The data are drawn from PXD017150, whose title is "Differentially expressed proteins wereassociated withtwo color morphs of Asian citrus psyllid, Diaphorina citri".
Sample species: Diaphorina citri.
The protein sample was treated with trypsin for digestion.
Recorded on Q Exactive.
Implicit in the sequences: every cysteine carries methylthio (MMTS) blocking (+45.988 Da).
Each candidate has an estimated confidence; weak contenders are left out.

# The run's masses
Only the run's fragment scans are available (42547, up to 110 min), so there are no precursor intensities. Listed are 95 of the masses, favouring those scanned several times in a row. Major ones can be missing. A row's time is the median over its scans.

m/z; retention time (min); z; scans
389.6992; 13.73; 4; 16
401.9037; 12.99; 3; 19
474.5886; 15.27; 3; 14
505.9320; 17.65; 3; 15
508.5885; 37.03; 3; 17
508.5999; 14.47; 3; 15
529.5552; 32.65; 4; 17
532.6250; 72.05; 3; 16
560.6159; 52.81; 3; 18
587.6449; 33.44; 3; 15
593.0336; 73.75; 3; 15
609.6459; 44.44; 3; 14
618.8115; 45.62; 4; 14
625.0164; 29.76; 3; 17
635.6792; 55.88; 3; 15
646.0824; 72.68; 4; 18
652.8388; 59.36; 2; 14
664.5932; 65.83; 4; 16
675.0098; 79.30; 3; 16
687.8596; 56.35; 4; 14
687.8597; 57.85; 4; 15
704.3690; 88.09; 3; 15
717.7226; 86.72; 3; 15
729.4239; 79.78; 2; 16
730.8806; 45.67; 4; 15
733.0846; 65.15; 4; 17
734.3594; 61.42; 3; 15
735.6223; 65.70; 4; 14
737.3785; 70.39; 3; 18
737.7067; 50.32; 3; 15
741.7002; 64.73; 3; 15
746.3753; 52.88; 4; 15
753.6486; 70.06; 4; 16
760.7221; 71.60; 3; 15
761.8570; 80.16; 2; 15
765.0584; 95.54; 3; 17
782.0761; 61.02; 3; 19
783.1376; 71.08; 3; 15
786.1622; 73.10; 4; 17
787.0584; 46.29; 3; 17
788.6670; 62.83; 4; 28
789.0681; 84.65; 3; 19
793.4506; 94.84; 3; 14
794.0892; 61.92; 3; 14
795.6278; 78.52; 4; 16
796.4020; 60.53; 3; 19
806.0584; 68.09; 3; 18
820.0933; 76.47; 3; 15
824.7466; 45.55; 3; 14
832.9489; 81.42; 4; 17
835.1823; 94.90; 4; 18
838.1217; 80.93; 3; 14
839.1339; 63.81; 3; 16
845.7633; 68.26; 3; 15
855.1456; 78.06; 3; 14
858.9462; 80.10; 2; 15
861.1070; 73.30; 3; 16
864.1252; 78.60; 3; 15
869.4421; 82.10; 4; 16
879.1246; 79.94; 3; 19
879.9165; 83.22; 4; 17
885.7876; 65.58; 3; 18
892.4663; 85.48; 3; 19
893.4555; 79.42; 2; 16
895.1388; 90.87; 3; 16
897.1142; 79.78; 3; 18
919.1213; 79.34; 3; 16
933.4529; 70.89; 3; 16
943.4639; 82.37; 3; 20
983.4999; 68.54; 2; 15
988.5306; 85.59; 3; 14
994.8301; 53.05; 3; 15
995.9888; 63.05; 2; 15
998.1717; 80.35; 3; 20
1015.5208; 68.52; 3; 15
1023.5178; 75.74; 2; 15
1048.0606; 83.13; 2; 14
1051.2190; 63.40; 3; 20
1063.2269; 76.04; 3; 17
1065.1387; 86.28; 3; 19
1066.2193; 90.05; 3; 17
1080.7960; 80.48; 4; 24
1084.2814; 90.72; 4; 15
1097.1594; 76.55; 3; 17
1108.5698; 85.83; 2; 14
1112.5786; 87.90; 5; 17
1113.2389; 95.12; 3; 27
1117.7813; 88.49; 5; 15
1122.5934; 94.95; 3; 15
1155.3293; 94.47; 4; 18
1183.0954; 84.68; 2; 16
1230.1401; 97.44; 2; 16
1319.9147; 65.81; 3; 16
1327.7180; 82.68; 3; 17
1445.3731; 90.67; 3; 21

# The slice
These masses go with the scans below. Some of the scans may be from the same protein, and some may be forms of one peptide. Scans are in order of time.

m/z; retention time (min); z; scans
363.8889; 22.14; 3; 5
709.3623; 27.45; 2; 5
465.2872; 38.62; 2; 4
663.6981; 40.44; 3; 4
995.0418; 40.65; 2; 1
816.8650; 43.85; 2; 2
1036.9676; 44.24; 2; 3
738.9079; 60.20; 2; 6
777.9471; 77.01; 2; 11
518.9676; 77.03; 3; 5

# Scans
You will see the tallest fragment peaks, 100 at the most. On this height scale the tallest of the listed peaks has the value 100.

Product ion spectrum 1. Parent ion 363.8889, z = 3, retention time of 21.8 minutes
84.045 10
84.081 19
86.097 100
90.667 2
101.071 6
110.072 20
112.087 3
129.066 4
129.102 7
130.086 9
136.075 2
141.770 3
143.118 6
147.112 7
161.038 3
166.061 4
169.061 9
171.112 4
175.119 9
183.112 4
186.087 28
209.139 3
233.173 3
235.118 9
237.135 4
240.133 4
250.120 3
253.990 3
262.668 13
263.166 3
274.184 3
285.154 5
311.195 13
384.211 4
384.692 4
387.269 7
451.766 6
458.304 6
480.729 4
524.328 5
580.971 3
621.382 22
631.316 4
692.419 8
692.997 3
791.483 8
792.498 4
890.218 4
Best hit: LGQVAPHLVR (99%)
Source protein: NADH-ubiquinone oxidoreductase 75 kDa subunit, mitochondrial (LOC103507325, A0A3Q0ITM9)
Fragment matches:
175.12,y1
274.18,y2
387.27,y3
524.33,y4
262.67,y4^2+
621.38,y5
311.20,y5^2+
692.42,y6
791.48,y7
171.11,b2
451.77,y8-NH3^2+
143.12,a2
186.09,internal GQ
235.12,internal PH
285.15,internal GQV
84.05,Q-NH3 immonium
86.10,L/I immonium
101.07,Q immonium
110.07,H immonium
112.09,R-NH3 immonium

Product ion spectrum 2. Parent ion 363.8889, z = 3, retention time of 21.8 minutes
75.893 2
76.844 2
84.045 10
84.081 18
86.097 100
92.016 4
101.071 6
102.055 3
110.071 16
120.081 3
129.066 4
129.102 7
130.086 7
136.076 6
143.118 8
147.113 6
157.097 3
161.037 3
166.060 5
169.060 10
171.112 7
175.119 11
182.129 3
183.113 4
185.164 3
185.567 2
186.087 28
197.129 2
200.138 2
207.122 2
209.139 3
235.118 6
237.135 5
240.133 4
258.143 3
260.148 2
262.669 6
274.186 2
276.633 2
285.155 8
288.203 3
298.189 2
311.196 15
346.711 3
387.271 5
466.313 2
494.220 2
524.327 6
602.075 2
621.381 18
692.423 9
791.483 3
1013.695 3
The same precursor as scan 1 and at about the same time. Recurring here: that scan's y2, y3, y4, y4^2+, y5, y5^2+, y6 and y7.
Best hit: LGQVAPHLVR (99%)
Source protein: NADH-ubiquinone oxidoreductase 75 kDa subunit, mitochondrial (LOC103507325, A0A3Q0ITM9)
Fragment matches:
175.12,y1
274.19,y2
387.27,y3
524.33,y4
262.67,y4^2+
621.38,y5
311.20,y5^2+
692.42,y6
346.71,y6^2+
791.48,y7
171.11,b2
143.12,a2
186.09,internal GQ
207.12,internal PH-CO
235.12,internal PH
285.16,internal GQV
84.05,Q-NH3 immonium
86.10,L/I immonium
101.07,Q immonium
110.07,H immonium

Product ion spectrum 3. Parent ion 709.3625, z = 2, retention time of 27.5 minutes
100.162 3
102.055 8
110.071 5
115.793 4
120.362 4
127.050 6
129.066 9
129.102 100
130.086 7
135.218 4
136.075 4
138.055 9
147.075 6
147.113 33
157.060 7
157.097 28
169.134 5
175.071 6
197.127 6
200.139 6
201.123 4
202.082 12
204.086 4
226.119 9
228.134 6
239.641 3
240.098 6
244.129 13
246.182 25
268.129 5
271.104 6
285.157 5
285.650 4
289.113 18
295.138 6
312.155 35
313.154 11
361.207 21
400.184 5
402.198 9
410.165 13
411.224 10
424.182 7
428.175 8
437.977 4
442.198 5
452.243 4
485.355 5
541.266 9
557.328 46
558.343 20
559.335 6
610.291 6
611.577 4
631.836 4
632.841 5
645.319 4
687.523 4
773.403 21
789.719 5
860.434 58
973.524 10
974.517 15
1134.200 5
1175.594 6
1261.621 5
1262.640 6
Best hit: GVSSNLSSEPVDVK (99%)
Source protein: NADH-ubiquinone oxidoreductase 75 kDa subunit, mitochondrial (LOC103507325, A0A3Q0ITM9)
Fragment matches:
147.11,y1
246.18,y2
361.21,y3
557.33,y5
773.40,y7
860.43,y8
973.52,y9
1261.62,y12
157.10,b2
244.13,b3
645.32,b7
130.09,y1-NH3
226.12,b3-H2O
313.15,b4-H2O
428.18,b5-NH3
541.27,b6-NH3
129.10,a2
147.08,internal SS-CO
157.06,internal SS-H2O
169.13,internal PV-CO
175.07,internal SS
197.13,internal PV
200.14,internal NL-CO
201.12,internal LS
202.08,internal SN
228.13,internal NL
271.10,internal SSN-H2O
289.11,internal SSN
312.16,internal PVD
402.20,internal SSNL
411.22,internal PVDV
102.06,E immonium

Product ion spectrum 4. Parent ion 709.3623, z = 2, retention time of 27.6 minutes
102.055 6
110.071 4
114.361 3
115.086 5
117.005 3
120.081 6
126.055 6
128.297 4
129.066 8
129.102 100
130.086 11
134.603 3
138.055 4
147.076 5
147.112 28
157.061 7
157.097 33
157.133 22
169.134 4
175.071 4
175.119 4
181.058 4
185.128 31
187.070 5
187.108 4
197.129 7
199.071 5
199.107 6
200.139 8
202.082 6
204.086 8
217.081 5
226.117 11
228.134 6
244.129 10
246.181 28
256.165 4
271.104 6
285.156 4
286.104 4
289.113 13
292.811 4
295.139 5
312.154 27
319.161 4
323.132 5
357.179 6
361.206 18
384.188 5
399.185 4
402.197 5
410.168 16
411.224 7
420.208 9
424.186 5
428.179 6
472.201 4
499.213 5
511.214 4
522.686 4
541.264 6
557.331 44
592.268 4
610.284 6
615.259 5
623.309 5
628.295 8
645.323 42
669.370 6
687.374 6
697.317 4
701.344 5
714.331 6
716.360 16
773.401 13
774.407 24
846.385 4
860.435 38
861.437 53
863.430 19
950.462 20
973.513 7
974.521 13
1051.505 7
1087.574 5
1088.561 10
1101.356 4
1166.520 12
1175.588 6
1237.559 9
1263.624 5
Same precursor as scan 3 and at about the same time. Recurring here: scan 3's b7, y1, y2, y3, y5, y7, y8 and y9.
Best hit: GVSSNLSSEPVDVK (99%)
Source protein: NADH-ubiquinone oxidoreductase 75 kDa subunit, mitochondrial (LOC103507325, A0A3Q0ITM9)
Fragment matches:
147.11,y1
246.18,y2
361.21,y3
557.33,y5
773.40,y7
860.44,y8
973.51,y9
1087.57,y10
157.10,b2
244.13,b3
645.32,b7
130.09,y1-NH3
226.12,b3-H2O
428.18,b5-NH3
541.26,b6-NH3
628.30,b7-NH3
714.33,b8-H2O
129.10,a2
147.08,internal SS-CO
157.06,internal SS-H2O
169.13,internal PV-CO
175.07,internal SS
187.11,internal VS
197.13,internal PV
199.07,internal SE-H2O
200.14,internal NL-CO
202.08,internal SN
217.08,internal SE
228.13,internal NL
271.10,internal SSN-H2O
289.11,internal SSN
312.15,internal PVD
402.20,internal SSNL
411.22,internal PVDV
102.06,E immonium

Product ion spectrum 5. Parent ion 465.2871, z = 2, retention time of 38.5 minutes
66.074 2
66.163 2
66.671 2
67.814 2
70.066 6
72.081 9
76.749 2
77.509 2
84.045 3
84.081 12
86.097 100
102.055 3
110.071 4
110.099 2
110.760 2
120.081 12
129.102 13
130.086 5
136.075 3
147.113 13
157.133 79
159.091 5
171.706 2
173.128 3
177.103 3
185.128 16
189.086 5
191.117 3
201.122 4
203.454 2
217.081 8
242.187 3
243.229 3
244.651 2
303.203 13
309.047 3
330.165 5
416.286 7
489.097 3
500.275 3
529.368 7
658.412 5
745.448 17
Best hit: ALSEIIGVK (99%)
Source protein: NADH-ubiquinone oxidoreductase 75 kDa subunit, mitochondrial (LOC103507325, A0A3Q0ITM9)
Fragment matches:
147.11,y1
303.20,y3
416.29,y4
529.37,y5
658.41,y6
745.45,y7
185.13,b2
129.10,y1-H2O
130.09,y1-NH3
157.13,a2
173.13,internal LS-CO
189.09,internal SE-CO
201.12,internal LS
217.08,internal SE
330.17,internal LSE
72.08,V immonium
84.05,E-H2O immonium
84.08,K-NH3 immonium
86.10,L/I immonium
102.06,E immonium

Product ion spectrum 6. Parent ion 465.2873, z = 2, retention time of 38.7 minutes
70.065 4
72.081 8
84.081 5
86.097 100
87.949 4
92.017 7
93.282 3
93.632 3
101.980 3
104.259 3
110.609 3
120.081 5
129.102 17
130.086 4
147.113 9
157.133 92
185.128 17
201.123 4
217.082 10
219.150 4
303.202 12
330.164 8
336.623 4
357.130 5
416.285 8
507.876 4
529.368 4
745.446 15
Same precursor as scan 5 and at about the same time. Shared peaks include that scan's b2, y1, y3, y4, y5 and y7.
Best hit: ALSEIIGVK (99%)
Source protein: NADH-ubiquinone oxidoreductase 75 kDa subunit, mitochondrial (LOC103507325, A0A3Q0ITM9)
Fragment matches:
147.11,y1
303.20,y3
416.29,y4
529.37,y5
745.45,y7
185.13,b2
129.10,y1-H2O
130.09,y1-NH3
157.13,a2
201.12,internal LS
217.08,internal SE
330.16,internal LSE
72.08,V immonium
84.08,K-NH3 immonium
86.10,L/I immonium

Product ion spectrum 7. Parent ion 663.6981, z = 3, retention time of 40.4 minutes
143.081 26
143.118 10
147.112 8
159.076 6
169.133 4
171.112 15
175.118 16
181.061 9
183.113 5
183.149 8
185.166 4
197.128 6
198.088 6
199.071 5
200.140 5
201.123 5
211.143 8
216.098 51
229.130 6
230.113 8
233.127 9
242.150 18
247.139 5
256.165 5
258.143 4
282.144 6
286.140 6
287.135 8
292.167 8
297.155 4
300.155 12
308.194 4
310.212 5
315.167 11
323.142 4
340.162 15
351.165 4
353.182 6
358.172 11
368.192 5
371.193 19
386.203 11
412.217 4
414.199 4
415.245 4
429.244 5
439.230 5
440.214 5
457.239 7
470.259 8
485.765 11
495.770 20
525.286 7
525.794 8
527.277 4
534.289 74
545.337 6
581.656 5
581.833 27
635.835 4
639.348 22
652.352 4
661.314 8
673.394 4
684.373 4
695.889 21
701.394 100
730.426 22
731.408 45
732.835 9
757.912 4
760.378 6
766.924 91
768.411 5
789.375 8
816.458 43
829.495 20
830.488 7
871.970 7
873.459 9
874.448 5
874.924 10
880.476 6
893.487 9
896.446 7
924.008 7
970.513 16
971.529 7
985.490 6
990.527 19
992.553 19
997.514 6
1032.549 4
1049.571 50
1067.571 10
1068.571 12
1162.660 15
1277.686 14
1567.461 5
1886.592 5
Best hit: AASQVAALDIGYKPGTSAIR (99%)
Source protein: NADH-ubiquinone oxidoreductase 75 kDa subunit, mitochondrial (LOC103507325, A0A3Q0ITM9)
Fragment matches:
175.12,y1
701.39,y7
829.50,y8
415.25,y8^2+
992.55,y9
1049.57,y10
525.29,y10^2+
1162.66,y11
581.83,y11^2+
1277.69,y12
639.35,y12^2+
695.89,y13^2+
731.41,y14^2+
766.92,y15^2+
816.46,y16^2+
880.48,y17^2+
924.01,y18^2+
143.08,b2
230.11,b3
358.17,b4
457.24,b5
429.24,y4-NH3
684.37,y7-NH3
1032.55,y10-NH3
757.91,y15-H2O^2+
871.97,y17-NH3^2+
340.16,b4-H2O
439.23,b5-H2O
440.21,b5-NH3
635.84,b13-H2O^2+
143.12,internal VA-CO
159.08,internal AS
171.11,internal VA
198.09,internal SQ-H2O
216.10,internal SQ
242.15,internal VAA
256.17,internal AAL
286.14,internal DIG
287.14,internal ASQ
292.17,internal YK
297.16,internal SQV-H2O
300.16,internal ALD
315.17,internal SQV
371.19,internal AALD
386.20,internal ASQV
414.20,internal PGTSA

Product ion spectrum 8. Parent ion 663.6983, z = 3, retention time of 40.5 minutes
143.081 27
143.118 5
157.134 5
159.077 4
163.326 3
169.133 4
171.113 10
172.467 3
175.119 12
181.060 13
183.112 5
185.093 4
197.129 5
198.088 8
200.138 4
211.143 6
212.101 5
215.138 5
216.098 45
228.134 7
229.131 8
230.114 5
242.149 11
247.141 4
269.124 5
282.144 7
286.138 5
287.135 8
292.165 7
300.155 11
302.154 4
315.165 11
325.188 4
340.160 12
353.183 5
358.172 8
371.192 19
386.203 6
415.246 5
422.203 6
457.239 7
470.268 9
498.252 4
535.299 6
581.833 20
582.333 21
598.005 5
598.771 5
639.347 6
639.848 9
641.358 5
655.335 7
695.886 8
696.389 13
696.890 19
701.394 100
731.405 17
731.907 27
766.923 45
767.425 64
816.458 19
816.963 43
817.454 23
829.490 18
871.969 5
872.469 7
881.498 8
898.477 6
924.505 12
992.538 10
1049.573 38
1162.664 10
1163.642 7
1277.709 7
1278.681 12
The same precursor as scan 7 and at about the same time. Shared peaks include scan 7's y10, y11, y11^2+, y12^2+, y13^2+, y14^2+, y15^2+ and y16^2+.
Best hit: AASQVAALDIGYKPGTSAIR (99%)
Source protein: NADH-ubiquinone oxidoreductase 75 kDa subunit, mitochondrial (LOC103507325, A0A3Q0ITM9)
Fragment matches:
175.12,y1
701.39,y7
829.49,y8
415.25,y8^2+
1049.57,y10
1162.66,y11
581.83,y11^2+
639.35,y12^2+
695.89,y13^2+
731.41,y14^2+
766.92,y15^2+
816.46,y16^2+
143.08,b2
230.11,b3
358.17,b4
457.24,b5
871.97,y17-NH3^2+
212.10,b3-H2O
340.16,b4-H2O
143.12,internal VA-CO
159.08,internal AS
171.11,internal VA
198.09,internal SQ-H2O
200.14,internal QV-CO
216.10,internal SQ
228.13,internal QV
242.15,internal VAA
269.12,internal ASQ-H2O
286.14,internal DIG
287.14,internal ASQ
292.17,internal YK
300.16,internal ALD
315.17,internal SQV
371.19,internal AALD
386.20,internal ASQV
582.33,y11^2+ iso1
639.85,y12^2+ iso1
696.39,y13^2+ iso1
696.89,y13^2+ iso2
731.91,y14^2+ iso1
767.43,y15^2+ iso1
872.47,y17-NH3^2+ iso1

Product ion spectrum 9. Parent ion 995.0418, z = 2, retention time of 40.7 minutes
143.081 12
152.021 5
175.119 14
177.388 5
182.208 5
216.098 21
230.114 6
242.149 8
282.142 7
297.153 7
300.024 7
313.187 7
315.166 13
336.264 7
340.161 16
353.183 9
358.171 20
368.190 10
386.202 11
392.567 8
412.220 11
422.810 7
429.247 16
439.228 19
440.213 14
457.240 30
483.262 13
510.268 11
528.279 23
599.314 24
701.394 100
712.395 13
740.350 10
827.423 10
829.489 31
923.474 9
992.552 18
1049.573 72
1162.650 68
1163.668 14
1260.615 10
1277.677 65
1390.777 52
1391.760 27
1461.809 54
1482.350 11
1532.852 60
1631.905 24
The same neutral mass as scan 7, at another charge and at about the same time. Shared peaks include scan 7's b5, y1, y7, y8, y9, y10, y11 and y12.
Best hit: AASQVAALDIGYKPGTSAIR (99%)
Source protein: NADH-ubiquinone oxidoreductase 75 kDa subunit, mitochondrial (LOC103507325, A0A3Q0ITM9)
Fragment matches:
175.12,y1
701.39,y7
829.49,y8
992.55,y9
1049.57,y10
1162.65,y11
1277.68,y12
1390.78,y13
1461.81,y14
1532.85,y15
1631.91,y16
143.08,b2
230.11,b3
358.17,b4
457.24,b5
528.28,b6
599.31,b7
712.40,b8
827.42,b9
429.25,y4-NH3
340.16,b4-H2O
439.23,b5-H2O
440.21,b5-NH3
510.27,b6-H2O
923.47,b10-NH3
216.10,internal SQ
242.15,internal VAA
297.15,internal SQV-H2O
315.17,internal SQV
386.20,internal ASQV

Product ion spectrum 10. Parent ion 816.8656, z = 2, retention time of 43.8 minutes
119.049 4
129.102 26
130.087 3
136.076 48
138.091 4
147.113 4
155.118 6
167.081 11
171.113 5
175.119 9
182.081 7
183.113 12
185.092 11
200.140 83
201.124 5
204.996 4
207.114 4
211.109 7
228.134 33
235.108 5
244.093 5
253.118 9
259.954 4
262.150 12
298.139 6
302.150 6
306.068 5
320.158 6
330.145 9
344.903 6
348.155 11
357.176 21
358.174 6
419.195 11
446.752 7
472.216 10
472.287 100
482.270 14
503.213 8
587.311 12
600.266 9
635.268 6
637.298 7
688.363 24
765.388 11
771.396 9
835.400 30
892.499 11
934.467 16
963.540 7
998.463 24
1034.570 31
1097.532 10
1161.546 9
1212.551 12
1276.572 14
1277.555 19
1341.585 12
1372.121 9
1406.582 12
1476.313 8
Best hit: NLEDYYM[Oxidation]TDPISR (99%)
Source protein: NADH-ubiquinone oxidoreductase 75 kDa subunit, mitochondrial (LOC103507325, A0A3Q0ITM9)
Fragment matches:
175.12,y1
262.15,y2
472.29,y4
587.31,y5
688.36,y6
835.40,y7
998.46,y8
228.13,b2
357.18,b3
635.27,b5
771.40,y7-CH4SO
934.47,y8-CH4SO
1097.53,y9-CH4SO
1212.55,y10-CH4SO
211.11,b2-NH3
200.14,a2
183.11,internal IS-H2O
201.12,internal IS
136.08,Y immonium

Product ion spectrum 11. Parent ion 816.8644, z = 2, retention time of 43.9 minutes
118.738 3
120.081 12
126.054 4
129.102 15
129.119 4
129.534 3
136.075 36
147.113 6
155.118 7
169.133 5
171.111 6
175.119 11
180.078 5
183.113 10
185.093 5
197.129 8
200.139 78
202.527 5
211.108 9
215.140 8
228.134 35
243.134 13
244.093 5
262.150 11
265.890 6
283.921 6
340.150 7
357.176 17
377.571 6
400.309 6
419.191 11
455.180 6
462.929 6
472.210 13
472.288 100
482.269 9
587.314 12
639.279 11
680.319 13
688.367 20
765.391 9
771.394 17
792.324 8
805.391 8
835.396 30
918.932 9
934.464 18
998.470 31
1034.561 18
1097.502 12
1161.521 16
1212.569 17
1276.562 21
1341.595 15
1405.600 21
The same precursor as scan 10 and at about the same time. The peaks in common include scan 10's b3, y1, y2, y4, y5, y6, y7 and y8.
Best hit: NLEDYYM[Oxidation]TDPISR (99%)
Source protein: NADH-ubiquinone oxidoreductase 75 kDa subunit, mitochondrial (LOC103507325, A0A3Q0ITM9)
Fragment matches:
175.12,y1
262.15,y2
472.29,y4
587.31,y5
688.37,y6
835.40,y7
998.47,y8
1161.52,y9
1276.56,y10
1405.60,y11
228.13,b2
357.18,b3
472.21,b4
771.39,y7-CH4SO
934.46,y8-CH4SO
1341.60,y11-CH4SO
211.11,b2-NH3
340.15,b3-NH3
455.18,b4-NH3
200.14,a2
215.14,internal LE-CO
243.13,internal LE
136.08,Y immonium

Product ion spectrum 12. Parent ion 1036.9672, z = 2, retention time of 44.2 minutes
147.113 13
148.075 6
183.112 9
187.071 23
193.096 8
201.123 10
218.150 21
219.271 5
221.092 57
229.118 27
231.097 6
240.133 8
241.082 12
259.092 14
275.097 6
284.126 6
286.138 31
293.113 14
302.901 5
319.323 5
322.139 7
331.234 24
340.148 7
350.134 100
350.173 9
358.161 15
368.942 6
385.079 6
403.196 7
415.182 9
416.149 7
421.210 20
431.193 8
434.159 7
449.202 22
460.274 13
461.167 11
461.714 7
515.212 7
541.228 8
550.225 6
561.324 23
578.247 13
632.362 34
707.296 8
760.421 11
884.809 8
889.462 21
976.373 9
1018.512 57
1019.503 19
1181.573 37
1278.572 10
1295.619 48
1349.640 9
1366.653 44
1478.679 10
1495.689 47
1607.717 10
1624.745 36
Best hit: YGEVEEANYEEQATELAK (99%)
Source protein: NADH-ubiquinone oxidoreductase 75 kDa subunit, mitochondrial (LOC103507325, A0A3Q0ITM9)
Fragment matches:
147.11,y1
218.15,y2
331.23,y3
460.27,y4
561.32,y5
632.36,y6
760.42,y7
889.46,y8
1018.51,y9
1181.57,y10
1295.62,y11
1366.65,y12
1495.69,y13
1624.75,y14
221.09,b2
350.13,b3
449.20,b4
578.25,b5
707.30,b6
201.12,y2-NH3
1278.57,y11-NH3
1349.64,y12-NH3
1478.68,y13-NH3
1607.72,y14-NH3
431.19,b4-H2O
193.10,a2
322.14,a3
421.21,a4
187.07,internal GE
229.12,internal EV
231.10,internal TE
241.08,internal EE-H2O
259.09,internal EE
286.14,internal GEV
293.11,internal YE
340.15,internal EVE-H2O
358.16,internal EVE
415.18,internal GEVE

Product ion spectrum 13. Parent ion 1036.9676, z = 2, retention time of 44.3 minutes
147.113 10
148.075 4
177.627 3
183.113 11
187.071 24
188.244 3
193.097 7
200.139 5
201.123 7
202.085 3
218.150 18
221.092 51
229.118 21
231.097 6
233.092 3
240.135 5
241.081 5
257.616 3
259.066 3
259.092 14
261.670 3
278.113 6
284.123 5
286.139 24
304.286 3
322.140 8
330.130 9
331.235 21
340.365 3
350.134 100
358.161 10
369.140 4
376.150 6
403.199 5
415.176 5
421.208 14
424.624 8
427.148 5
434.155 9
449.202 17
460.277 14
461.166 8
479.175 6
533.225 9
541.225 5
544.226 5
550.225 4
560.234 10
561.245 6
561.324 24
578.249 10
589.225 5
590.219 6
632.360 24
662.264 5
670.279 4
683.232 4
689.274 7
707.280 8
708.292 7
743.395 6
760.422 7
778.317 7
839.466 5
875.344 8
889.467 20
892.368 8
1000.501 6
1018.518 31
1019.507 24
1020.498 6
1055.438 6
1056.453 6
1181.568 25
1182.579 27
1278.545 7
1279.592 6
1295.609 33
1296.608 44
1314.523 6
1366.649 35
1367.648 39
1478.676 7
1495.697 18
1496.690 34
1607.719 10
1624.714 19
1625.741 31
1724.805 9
Same precursor as scan 12 and at about the same time. Shared peaks include that scan's y7, y8, y9, y10, y11, y12, y13 and y14.
Best hit: YGEVEEANYEEQATELAK (99%)
Source protein: NADH-ubiquinone oxidoreductase 75 kDa subunit, mitochondrial (LOC103507325, A0A3Q0ITM9)
Fragment matches:
147.11,y1
218.15,y2
331.24,y3
460.28,y4
561.32,y5
632.36,y6
760.42,y7
889.47,y8
1018.52,y9
1181.57,y10
1295.61,y11
1366.65,y12
1495.70,y13
1624.71,y14
221.09,b2
350.13,b3
449.20,b4
578.25,b5
707.28,b6
778.32,b7
892.37,b8
1055.44,b9
200.14,y2-H2O
201.12,y2-NH3
743.40,y7-NH3
1000.50,y9-H2O
1478.68,y13-NH3
1607.72,y14-NH3
560.23,b5-H2O
689.27,b6-H2O
875.34,b8-NH3
193.10,a2
322.14,a3
421.21,a4
187.07,internal GE
229.12,internal EV
231.10,internal TE
241.08,internal EE-H2O
259.09,internal EE
278.11,internal NY
286.14,internal GEV
330.13,internal EEA
358.16,internal EVE
1182.58,y10 iso1
1296.61,y11 iso1
1367.65,y12 iso1

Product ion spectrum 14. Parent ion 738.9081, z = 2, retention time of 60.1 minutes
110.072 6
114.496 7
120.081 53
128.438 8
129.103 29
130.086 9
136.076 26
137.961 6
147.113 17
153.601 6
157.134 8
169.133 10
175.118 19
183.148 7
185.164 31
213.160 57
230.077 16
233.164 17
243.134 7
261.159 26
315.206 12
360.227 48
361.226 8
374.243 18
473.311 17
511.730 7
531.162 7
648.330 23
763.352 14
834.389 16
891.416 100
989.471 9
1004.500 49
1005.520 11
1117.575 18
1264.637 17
Best hit: VLFLLGADEGSISR (99%)
Source protein: NADH-ubiquinone oxidoreductase 75 kDa subunit, mitochondrial (LOC103507325, A0A3Q0ITM9)
Fragment matches:
175.12,y1
648.33,y6
763.35,y7
834.39,y8
891.42,y9
1004.50,y10
1117.58,y11
1264.64,y12
213.16,b2
360.23,b3
473.31,b4
185.16,a2
233.16,internal LF-CO
261.16,internal LF
374.24,internal LFL
120.08,F immonium

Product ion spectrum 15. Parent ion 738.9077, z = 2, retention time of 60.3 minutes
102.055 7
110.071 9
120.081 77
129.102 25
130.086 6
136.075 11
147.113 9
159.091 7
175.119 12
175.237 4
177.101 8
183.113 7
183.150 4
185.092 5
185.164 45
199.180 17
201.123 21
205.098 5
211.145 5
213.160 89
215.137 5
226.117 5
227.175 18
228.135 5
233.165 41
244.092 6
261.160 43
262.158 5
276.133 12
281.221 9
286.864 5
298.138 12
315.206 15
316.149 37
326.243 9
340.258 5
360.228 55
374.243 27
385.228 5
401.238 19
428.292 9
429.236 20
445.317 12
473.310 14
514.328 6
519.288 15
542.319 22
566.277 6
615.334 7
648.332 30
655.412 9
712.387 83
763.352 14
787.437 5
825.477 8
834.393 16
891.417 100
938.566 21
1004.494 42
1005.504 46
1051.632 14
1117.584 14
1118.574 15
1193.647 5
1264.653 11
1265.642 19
The same precursor as scan 14 and at about the same time. The peaks in common include that scan's y1, y6, y7, y8, y9, y10, y11 and y12.
Best hit: VLFLLGADEGSISR (99%)
Source protein: NADH-ubiquinone oxidoreductase 75 kDa subunit, mitochondrial (LOC103507325, A0A3Q0ITM9)
Fragment matches:
175.12,y1
519.29,y5
648.33,y6
763.35,y7
834.39,y8
891.42,y9
1004.49,y10
1117.58,y11
1264.65,y12
213.16,b2
360.23,b3
473.31,b4
185.16,a2
445.32,a4
183.11,internal SI-H2O
199.18,internal LL-CO
201.12,internal SI
227.18,internal LL
233.17,internal LF-CO
244.09,internal GAD
261.16,internal LF
374.24,internal LFL
102.06,E immonium
120.08,F immonium
1005.50,y10 iso1

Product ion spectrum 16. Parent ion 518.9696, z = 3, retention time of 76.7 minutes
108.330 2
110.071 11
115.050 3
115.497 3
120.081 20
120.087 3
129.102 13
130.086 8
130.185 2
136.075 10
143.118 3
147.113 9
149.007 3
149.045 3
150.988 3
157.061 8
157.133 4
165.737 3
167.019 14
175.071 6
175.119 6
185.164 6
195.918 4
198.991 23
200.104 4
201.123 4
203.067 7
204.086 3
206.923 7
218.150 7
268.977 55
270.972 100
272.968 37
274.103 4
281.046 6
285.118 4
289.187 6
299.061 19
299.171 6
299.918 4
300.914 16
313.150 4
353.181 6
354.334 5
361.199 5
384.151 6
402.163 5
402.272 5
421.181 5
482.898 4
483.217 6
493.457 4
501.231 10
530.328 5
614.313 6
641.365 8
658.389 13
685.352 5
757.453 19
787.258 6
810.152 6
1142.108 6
Best hit: SDGAAVLALVQQLAAK (99%)
Source protein: NADH-ubiquinone oxidoreductase 75 kDa subunit, mitochondrial (LOC103507325, A0A3Q0ITM9)
Fragment matches:
147.11,y1
218.15,y2
289.19,y3
402.27,y4
530.33,y5
658.39,y6
757.45,y7
203.07,b2
402.16,b5
501.23,b6
614.31,b7
685.35,b8
129.10,y1-H2O
130.09,y1-NH3
201.12,y2-NH3
641.37,y6-NH3
384.15,b5-H2O
483.22,b6-H2O
175.07,a2
200.10,internal GAA
299.17,internal GAAV

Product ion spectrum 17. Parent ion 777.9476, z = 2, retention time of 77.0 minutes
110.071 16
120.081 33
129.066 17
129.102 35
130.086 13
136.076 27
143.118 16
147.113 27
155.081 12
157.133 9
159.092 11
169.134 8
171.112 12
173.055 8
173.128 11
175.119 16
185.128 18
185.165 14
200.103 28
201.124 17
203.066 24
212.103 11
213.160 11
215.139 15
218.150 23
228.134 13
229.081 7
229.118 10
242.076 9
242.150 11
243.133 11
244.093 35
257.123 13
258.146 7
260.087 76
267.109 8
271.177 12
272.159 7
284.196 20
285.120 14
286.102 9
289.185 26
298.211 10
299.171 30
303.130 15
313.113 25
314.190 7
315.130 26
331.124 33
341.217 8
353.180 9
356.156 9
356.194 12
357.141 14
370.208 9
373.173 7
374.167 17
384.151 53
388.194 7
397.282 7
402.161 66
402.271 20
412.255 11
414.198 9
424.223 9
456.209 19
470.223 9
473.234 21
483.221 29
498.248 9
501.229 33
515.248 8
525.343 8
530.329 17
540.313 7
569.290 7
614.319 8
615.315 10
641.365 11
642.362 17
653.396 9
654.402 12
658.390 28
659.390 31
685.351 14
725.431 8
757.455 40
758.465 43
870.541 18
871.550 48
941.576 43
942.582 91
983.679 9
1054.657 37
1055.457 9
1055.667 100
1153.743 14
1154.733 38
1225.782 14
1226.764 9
The same neutral mass as scan 16, at another charge and at about the same time. The peaks in common include that scan's b8, y1, y2, y3, y4, y5, y6 and y7.
Best hit: SDGAAVLALVQQLAAK (99%)
Source protein: NADH-ubiquinone oxidoreductase 75 kDa subunit, mitochondrial (LOC103507325, A0A3Q0ITM9)
Fragment matches:
147.11,y1
218.15,y2
289.19,y3
402.27,y4
530.33,y5
658.39,y6
757.46,y7
870.54,y8
941.58,y9
1054.66,y10
203.07,b2
260.09,b3
331.12,b4
402.16,b5
501.23,b6
614.32,b7
685.35,b8
129.10,y1-H2O
130.09,y1-NH3
201.12,y2-NH3
271.18,y3-H2O
272.16,y3-NH3
641.37,y6-NH3
725.43,y15-H2O^2+
242.08,b3-H2O
313.11,b4-H2O
384.15,b5-H2O
483.22,b6-H2O
303.13,a4
374.17,a5
473.23,a6
200.10,internal GAA
242.15,internal AAV
244.09,internal DGA
284.20,internal AVL
298.21,internal LAL
299.17,internal GAAV
315.13,internal DGAA
341.22,internal LVQ
356.19,internal VQQ
370.21,internal QQL
397.28,internal VLAL
412.26,internal ALVQ

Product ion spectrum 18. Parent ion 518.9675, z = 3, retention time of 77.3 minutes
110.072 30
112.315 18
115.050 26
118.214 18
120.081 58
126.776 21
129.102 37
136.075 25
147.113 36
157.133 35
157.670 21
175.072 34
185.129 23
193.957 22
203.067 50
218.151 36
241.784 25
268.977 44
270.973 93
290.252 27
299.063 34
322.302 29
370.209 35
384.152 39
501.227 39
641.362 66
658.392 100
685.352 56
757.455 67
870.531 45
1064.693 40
Same neutral mass as scan 17, at another charge and at about the same time. Shared peaks include scan 17's b2, b6, b8, y1, y2, y6, y7 and y8.
Best hit: SDGAAVLALVQQLAAK (90%)
Source protein: NADH-ubiquinone oxidoreductase 75 kDa subunit, mitochondrial (LOC103507325, A0A3Q0ITM9)
Fragment matches:
147.11,y1
218.15,y2
658.39,y6
757.46,y7
870.53,y8
203.07,b2
501.23,b6
685.35,b8
129.10,y1-H2O
641.36,y6-NH3
384.15,b5-H2O
175.07,a2
157.13,internal LA-CO
185.13,internal LA
370.21,internal QQL

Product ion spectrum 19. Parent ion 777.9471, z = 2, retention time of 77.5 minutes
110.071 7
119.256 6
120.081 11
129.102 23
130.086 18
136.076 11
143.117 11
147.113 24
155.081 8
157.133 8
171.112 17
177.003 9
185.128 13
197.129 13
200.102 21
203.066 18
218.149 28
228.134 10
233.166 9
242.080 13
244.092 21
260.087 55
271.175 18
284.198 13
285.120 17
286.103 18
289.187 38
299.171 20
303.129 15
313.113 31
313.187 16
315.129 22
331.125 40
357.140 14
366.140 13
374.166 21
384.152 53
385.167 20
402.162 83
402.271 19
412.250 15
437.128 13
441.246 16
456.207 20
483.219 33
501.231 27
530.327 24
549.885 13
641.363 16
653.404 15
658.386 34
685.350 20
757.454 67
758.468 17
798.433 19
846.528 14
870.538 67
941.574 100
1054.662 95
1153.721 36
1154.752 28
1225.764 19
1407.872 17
Same precursor as scan 17. Shared peaks include scan 17's y3, y4, y5, y6, y7, y8, y9 and y10.
Best hit: SDGAAVLALVQQLAAK (99%)
Source protein: NADH-ubiquinone oxidoreductase 75 kDa subunit, mitochondrial (LOC103507325, A0A3Q0ITM9)
Fragment matches:
147.11,y1
218.15,y2
289.19,y3
402.27,y4
530.33,y5
658.39,y6
757.45,y7
870.54,y8
941.57,y9
1054.66,y10
1153.72,y11
203.07,b2
260.09,b3
331.13,b4
402.16,b5
501.23,b6
685.35,b8
798.43,b9
129.10,y1-H2O
130.09,y1-NH3
271.18,y3-H2O
641.36,y6-NH3
242.08,b3-H2O
313.11,b4-H2O
384.15,b5-H2O
483.22,b6-H2O
303.13,a4
374.17,a5
143.12,internal AV-CO
157.13,internal LA-CO
171.11,internal AV
185.13,internal LA
200.10,internal GAA
228.13,internal VQ
244.09,internal DGA
284.20,internal AVL
299.17,internal GAAV
313.19,internal QLA
315.13,internal DGAA
441.25,internal QQLA

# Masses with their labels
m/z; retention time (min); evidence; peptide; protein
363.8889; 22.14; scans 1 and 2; LGQVAPHLVR; NADH-ubiquinone oxidoreductase 75 kDa subunit, mitochondrial (A0A3Q0ITM9)
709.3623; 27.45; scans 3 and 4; GVSSNLSSEPVDVK; NADH-ubiquinone oxidoreductase 75 kDa subunit, mitochondrial (A0A3Q0ITM9)
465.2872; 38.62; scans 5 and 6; ALSEIIGVK; NADH-ubiquinone oxidoreductase 75 kDa subunit, mitochondrial (A0A3Q0ITM9)
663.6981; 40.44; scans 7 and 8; AASQVAALDIGYKPGTSAIR; NADH-ubiquinone oxidoreductase 75 kDa subunit, mitochondrial (A0A3Q0ITM9)
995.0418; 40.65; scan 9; AASQVAALDIGYKPGTSAIR; NADH-ubiquinone oxidoreductase 75 kDa subunit, mitochondrial (A0A3Q0ITM9)
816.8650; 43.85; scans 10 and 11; NLEDYYM[Oxidation]TDPISR; NADH-ubiquinone oxidoreductase 75 kDa subunit, mitochondrial (A0A3Q0ITM9)
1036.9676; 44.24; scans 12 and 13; YGEVEEANYEEQATELAK; NADH-ubiquinone oxidoreductase 75 kDa subunit, mitochondrial (A0A3Q0ITM9)
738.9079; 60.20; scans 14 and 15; VLFLLGADEGSISR; NADH-ubiquinone oxidoreductase 75 kDa subunit, mitochondrial (A0A3Q0ITM9)
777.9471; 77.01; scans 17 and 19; SDGAAVLALVQQLAAK; NADH-ubiquinone oxidoreductase 75 kDa subunit, mitochondrial (A0A3Q0ITM9)
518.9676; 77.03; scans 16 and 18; SDGAAVLALVQQLAAK; NADH-ubiquinone oxidoreductase 75 kDa subunit, mitochondrial (A0A3Q0ITM9)

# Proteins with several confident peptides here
- Scans 1, 2, 3, 4, 5, 6, 7, 8, 9, 10, 11, 12, 13, 14, 15, 16, 17, 18 and 19: 8 peptides of NADH-ubiquinone oxidoreductase 75 kDa subunit, mitochondrial (LOC103507325, A0A3Q0ITM9). These scans cover residues 228-243, 263-282, 288-301, 369-377, 390-431 and 434-446 of its 472 residues.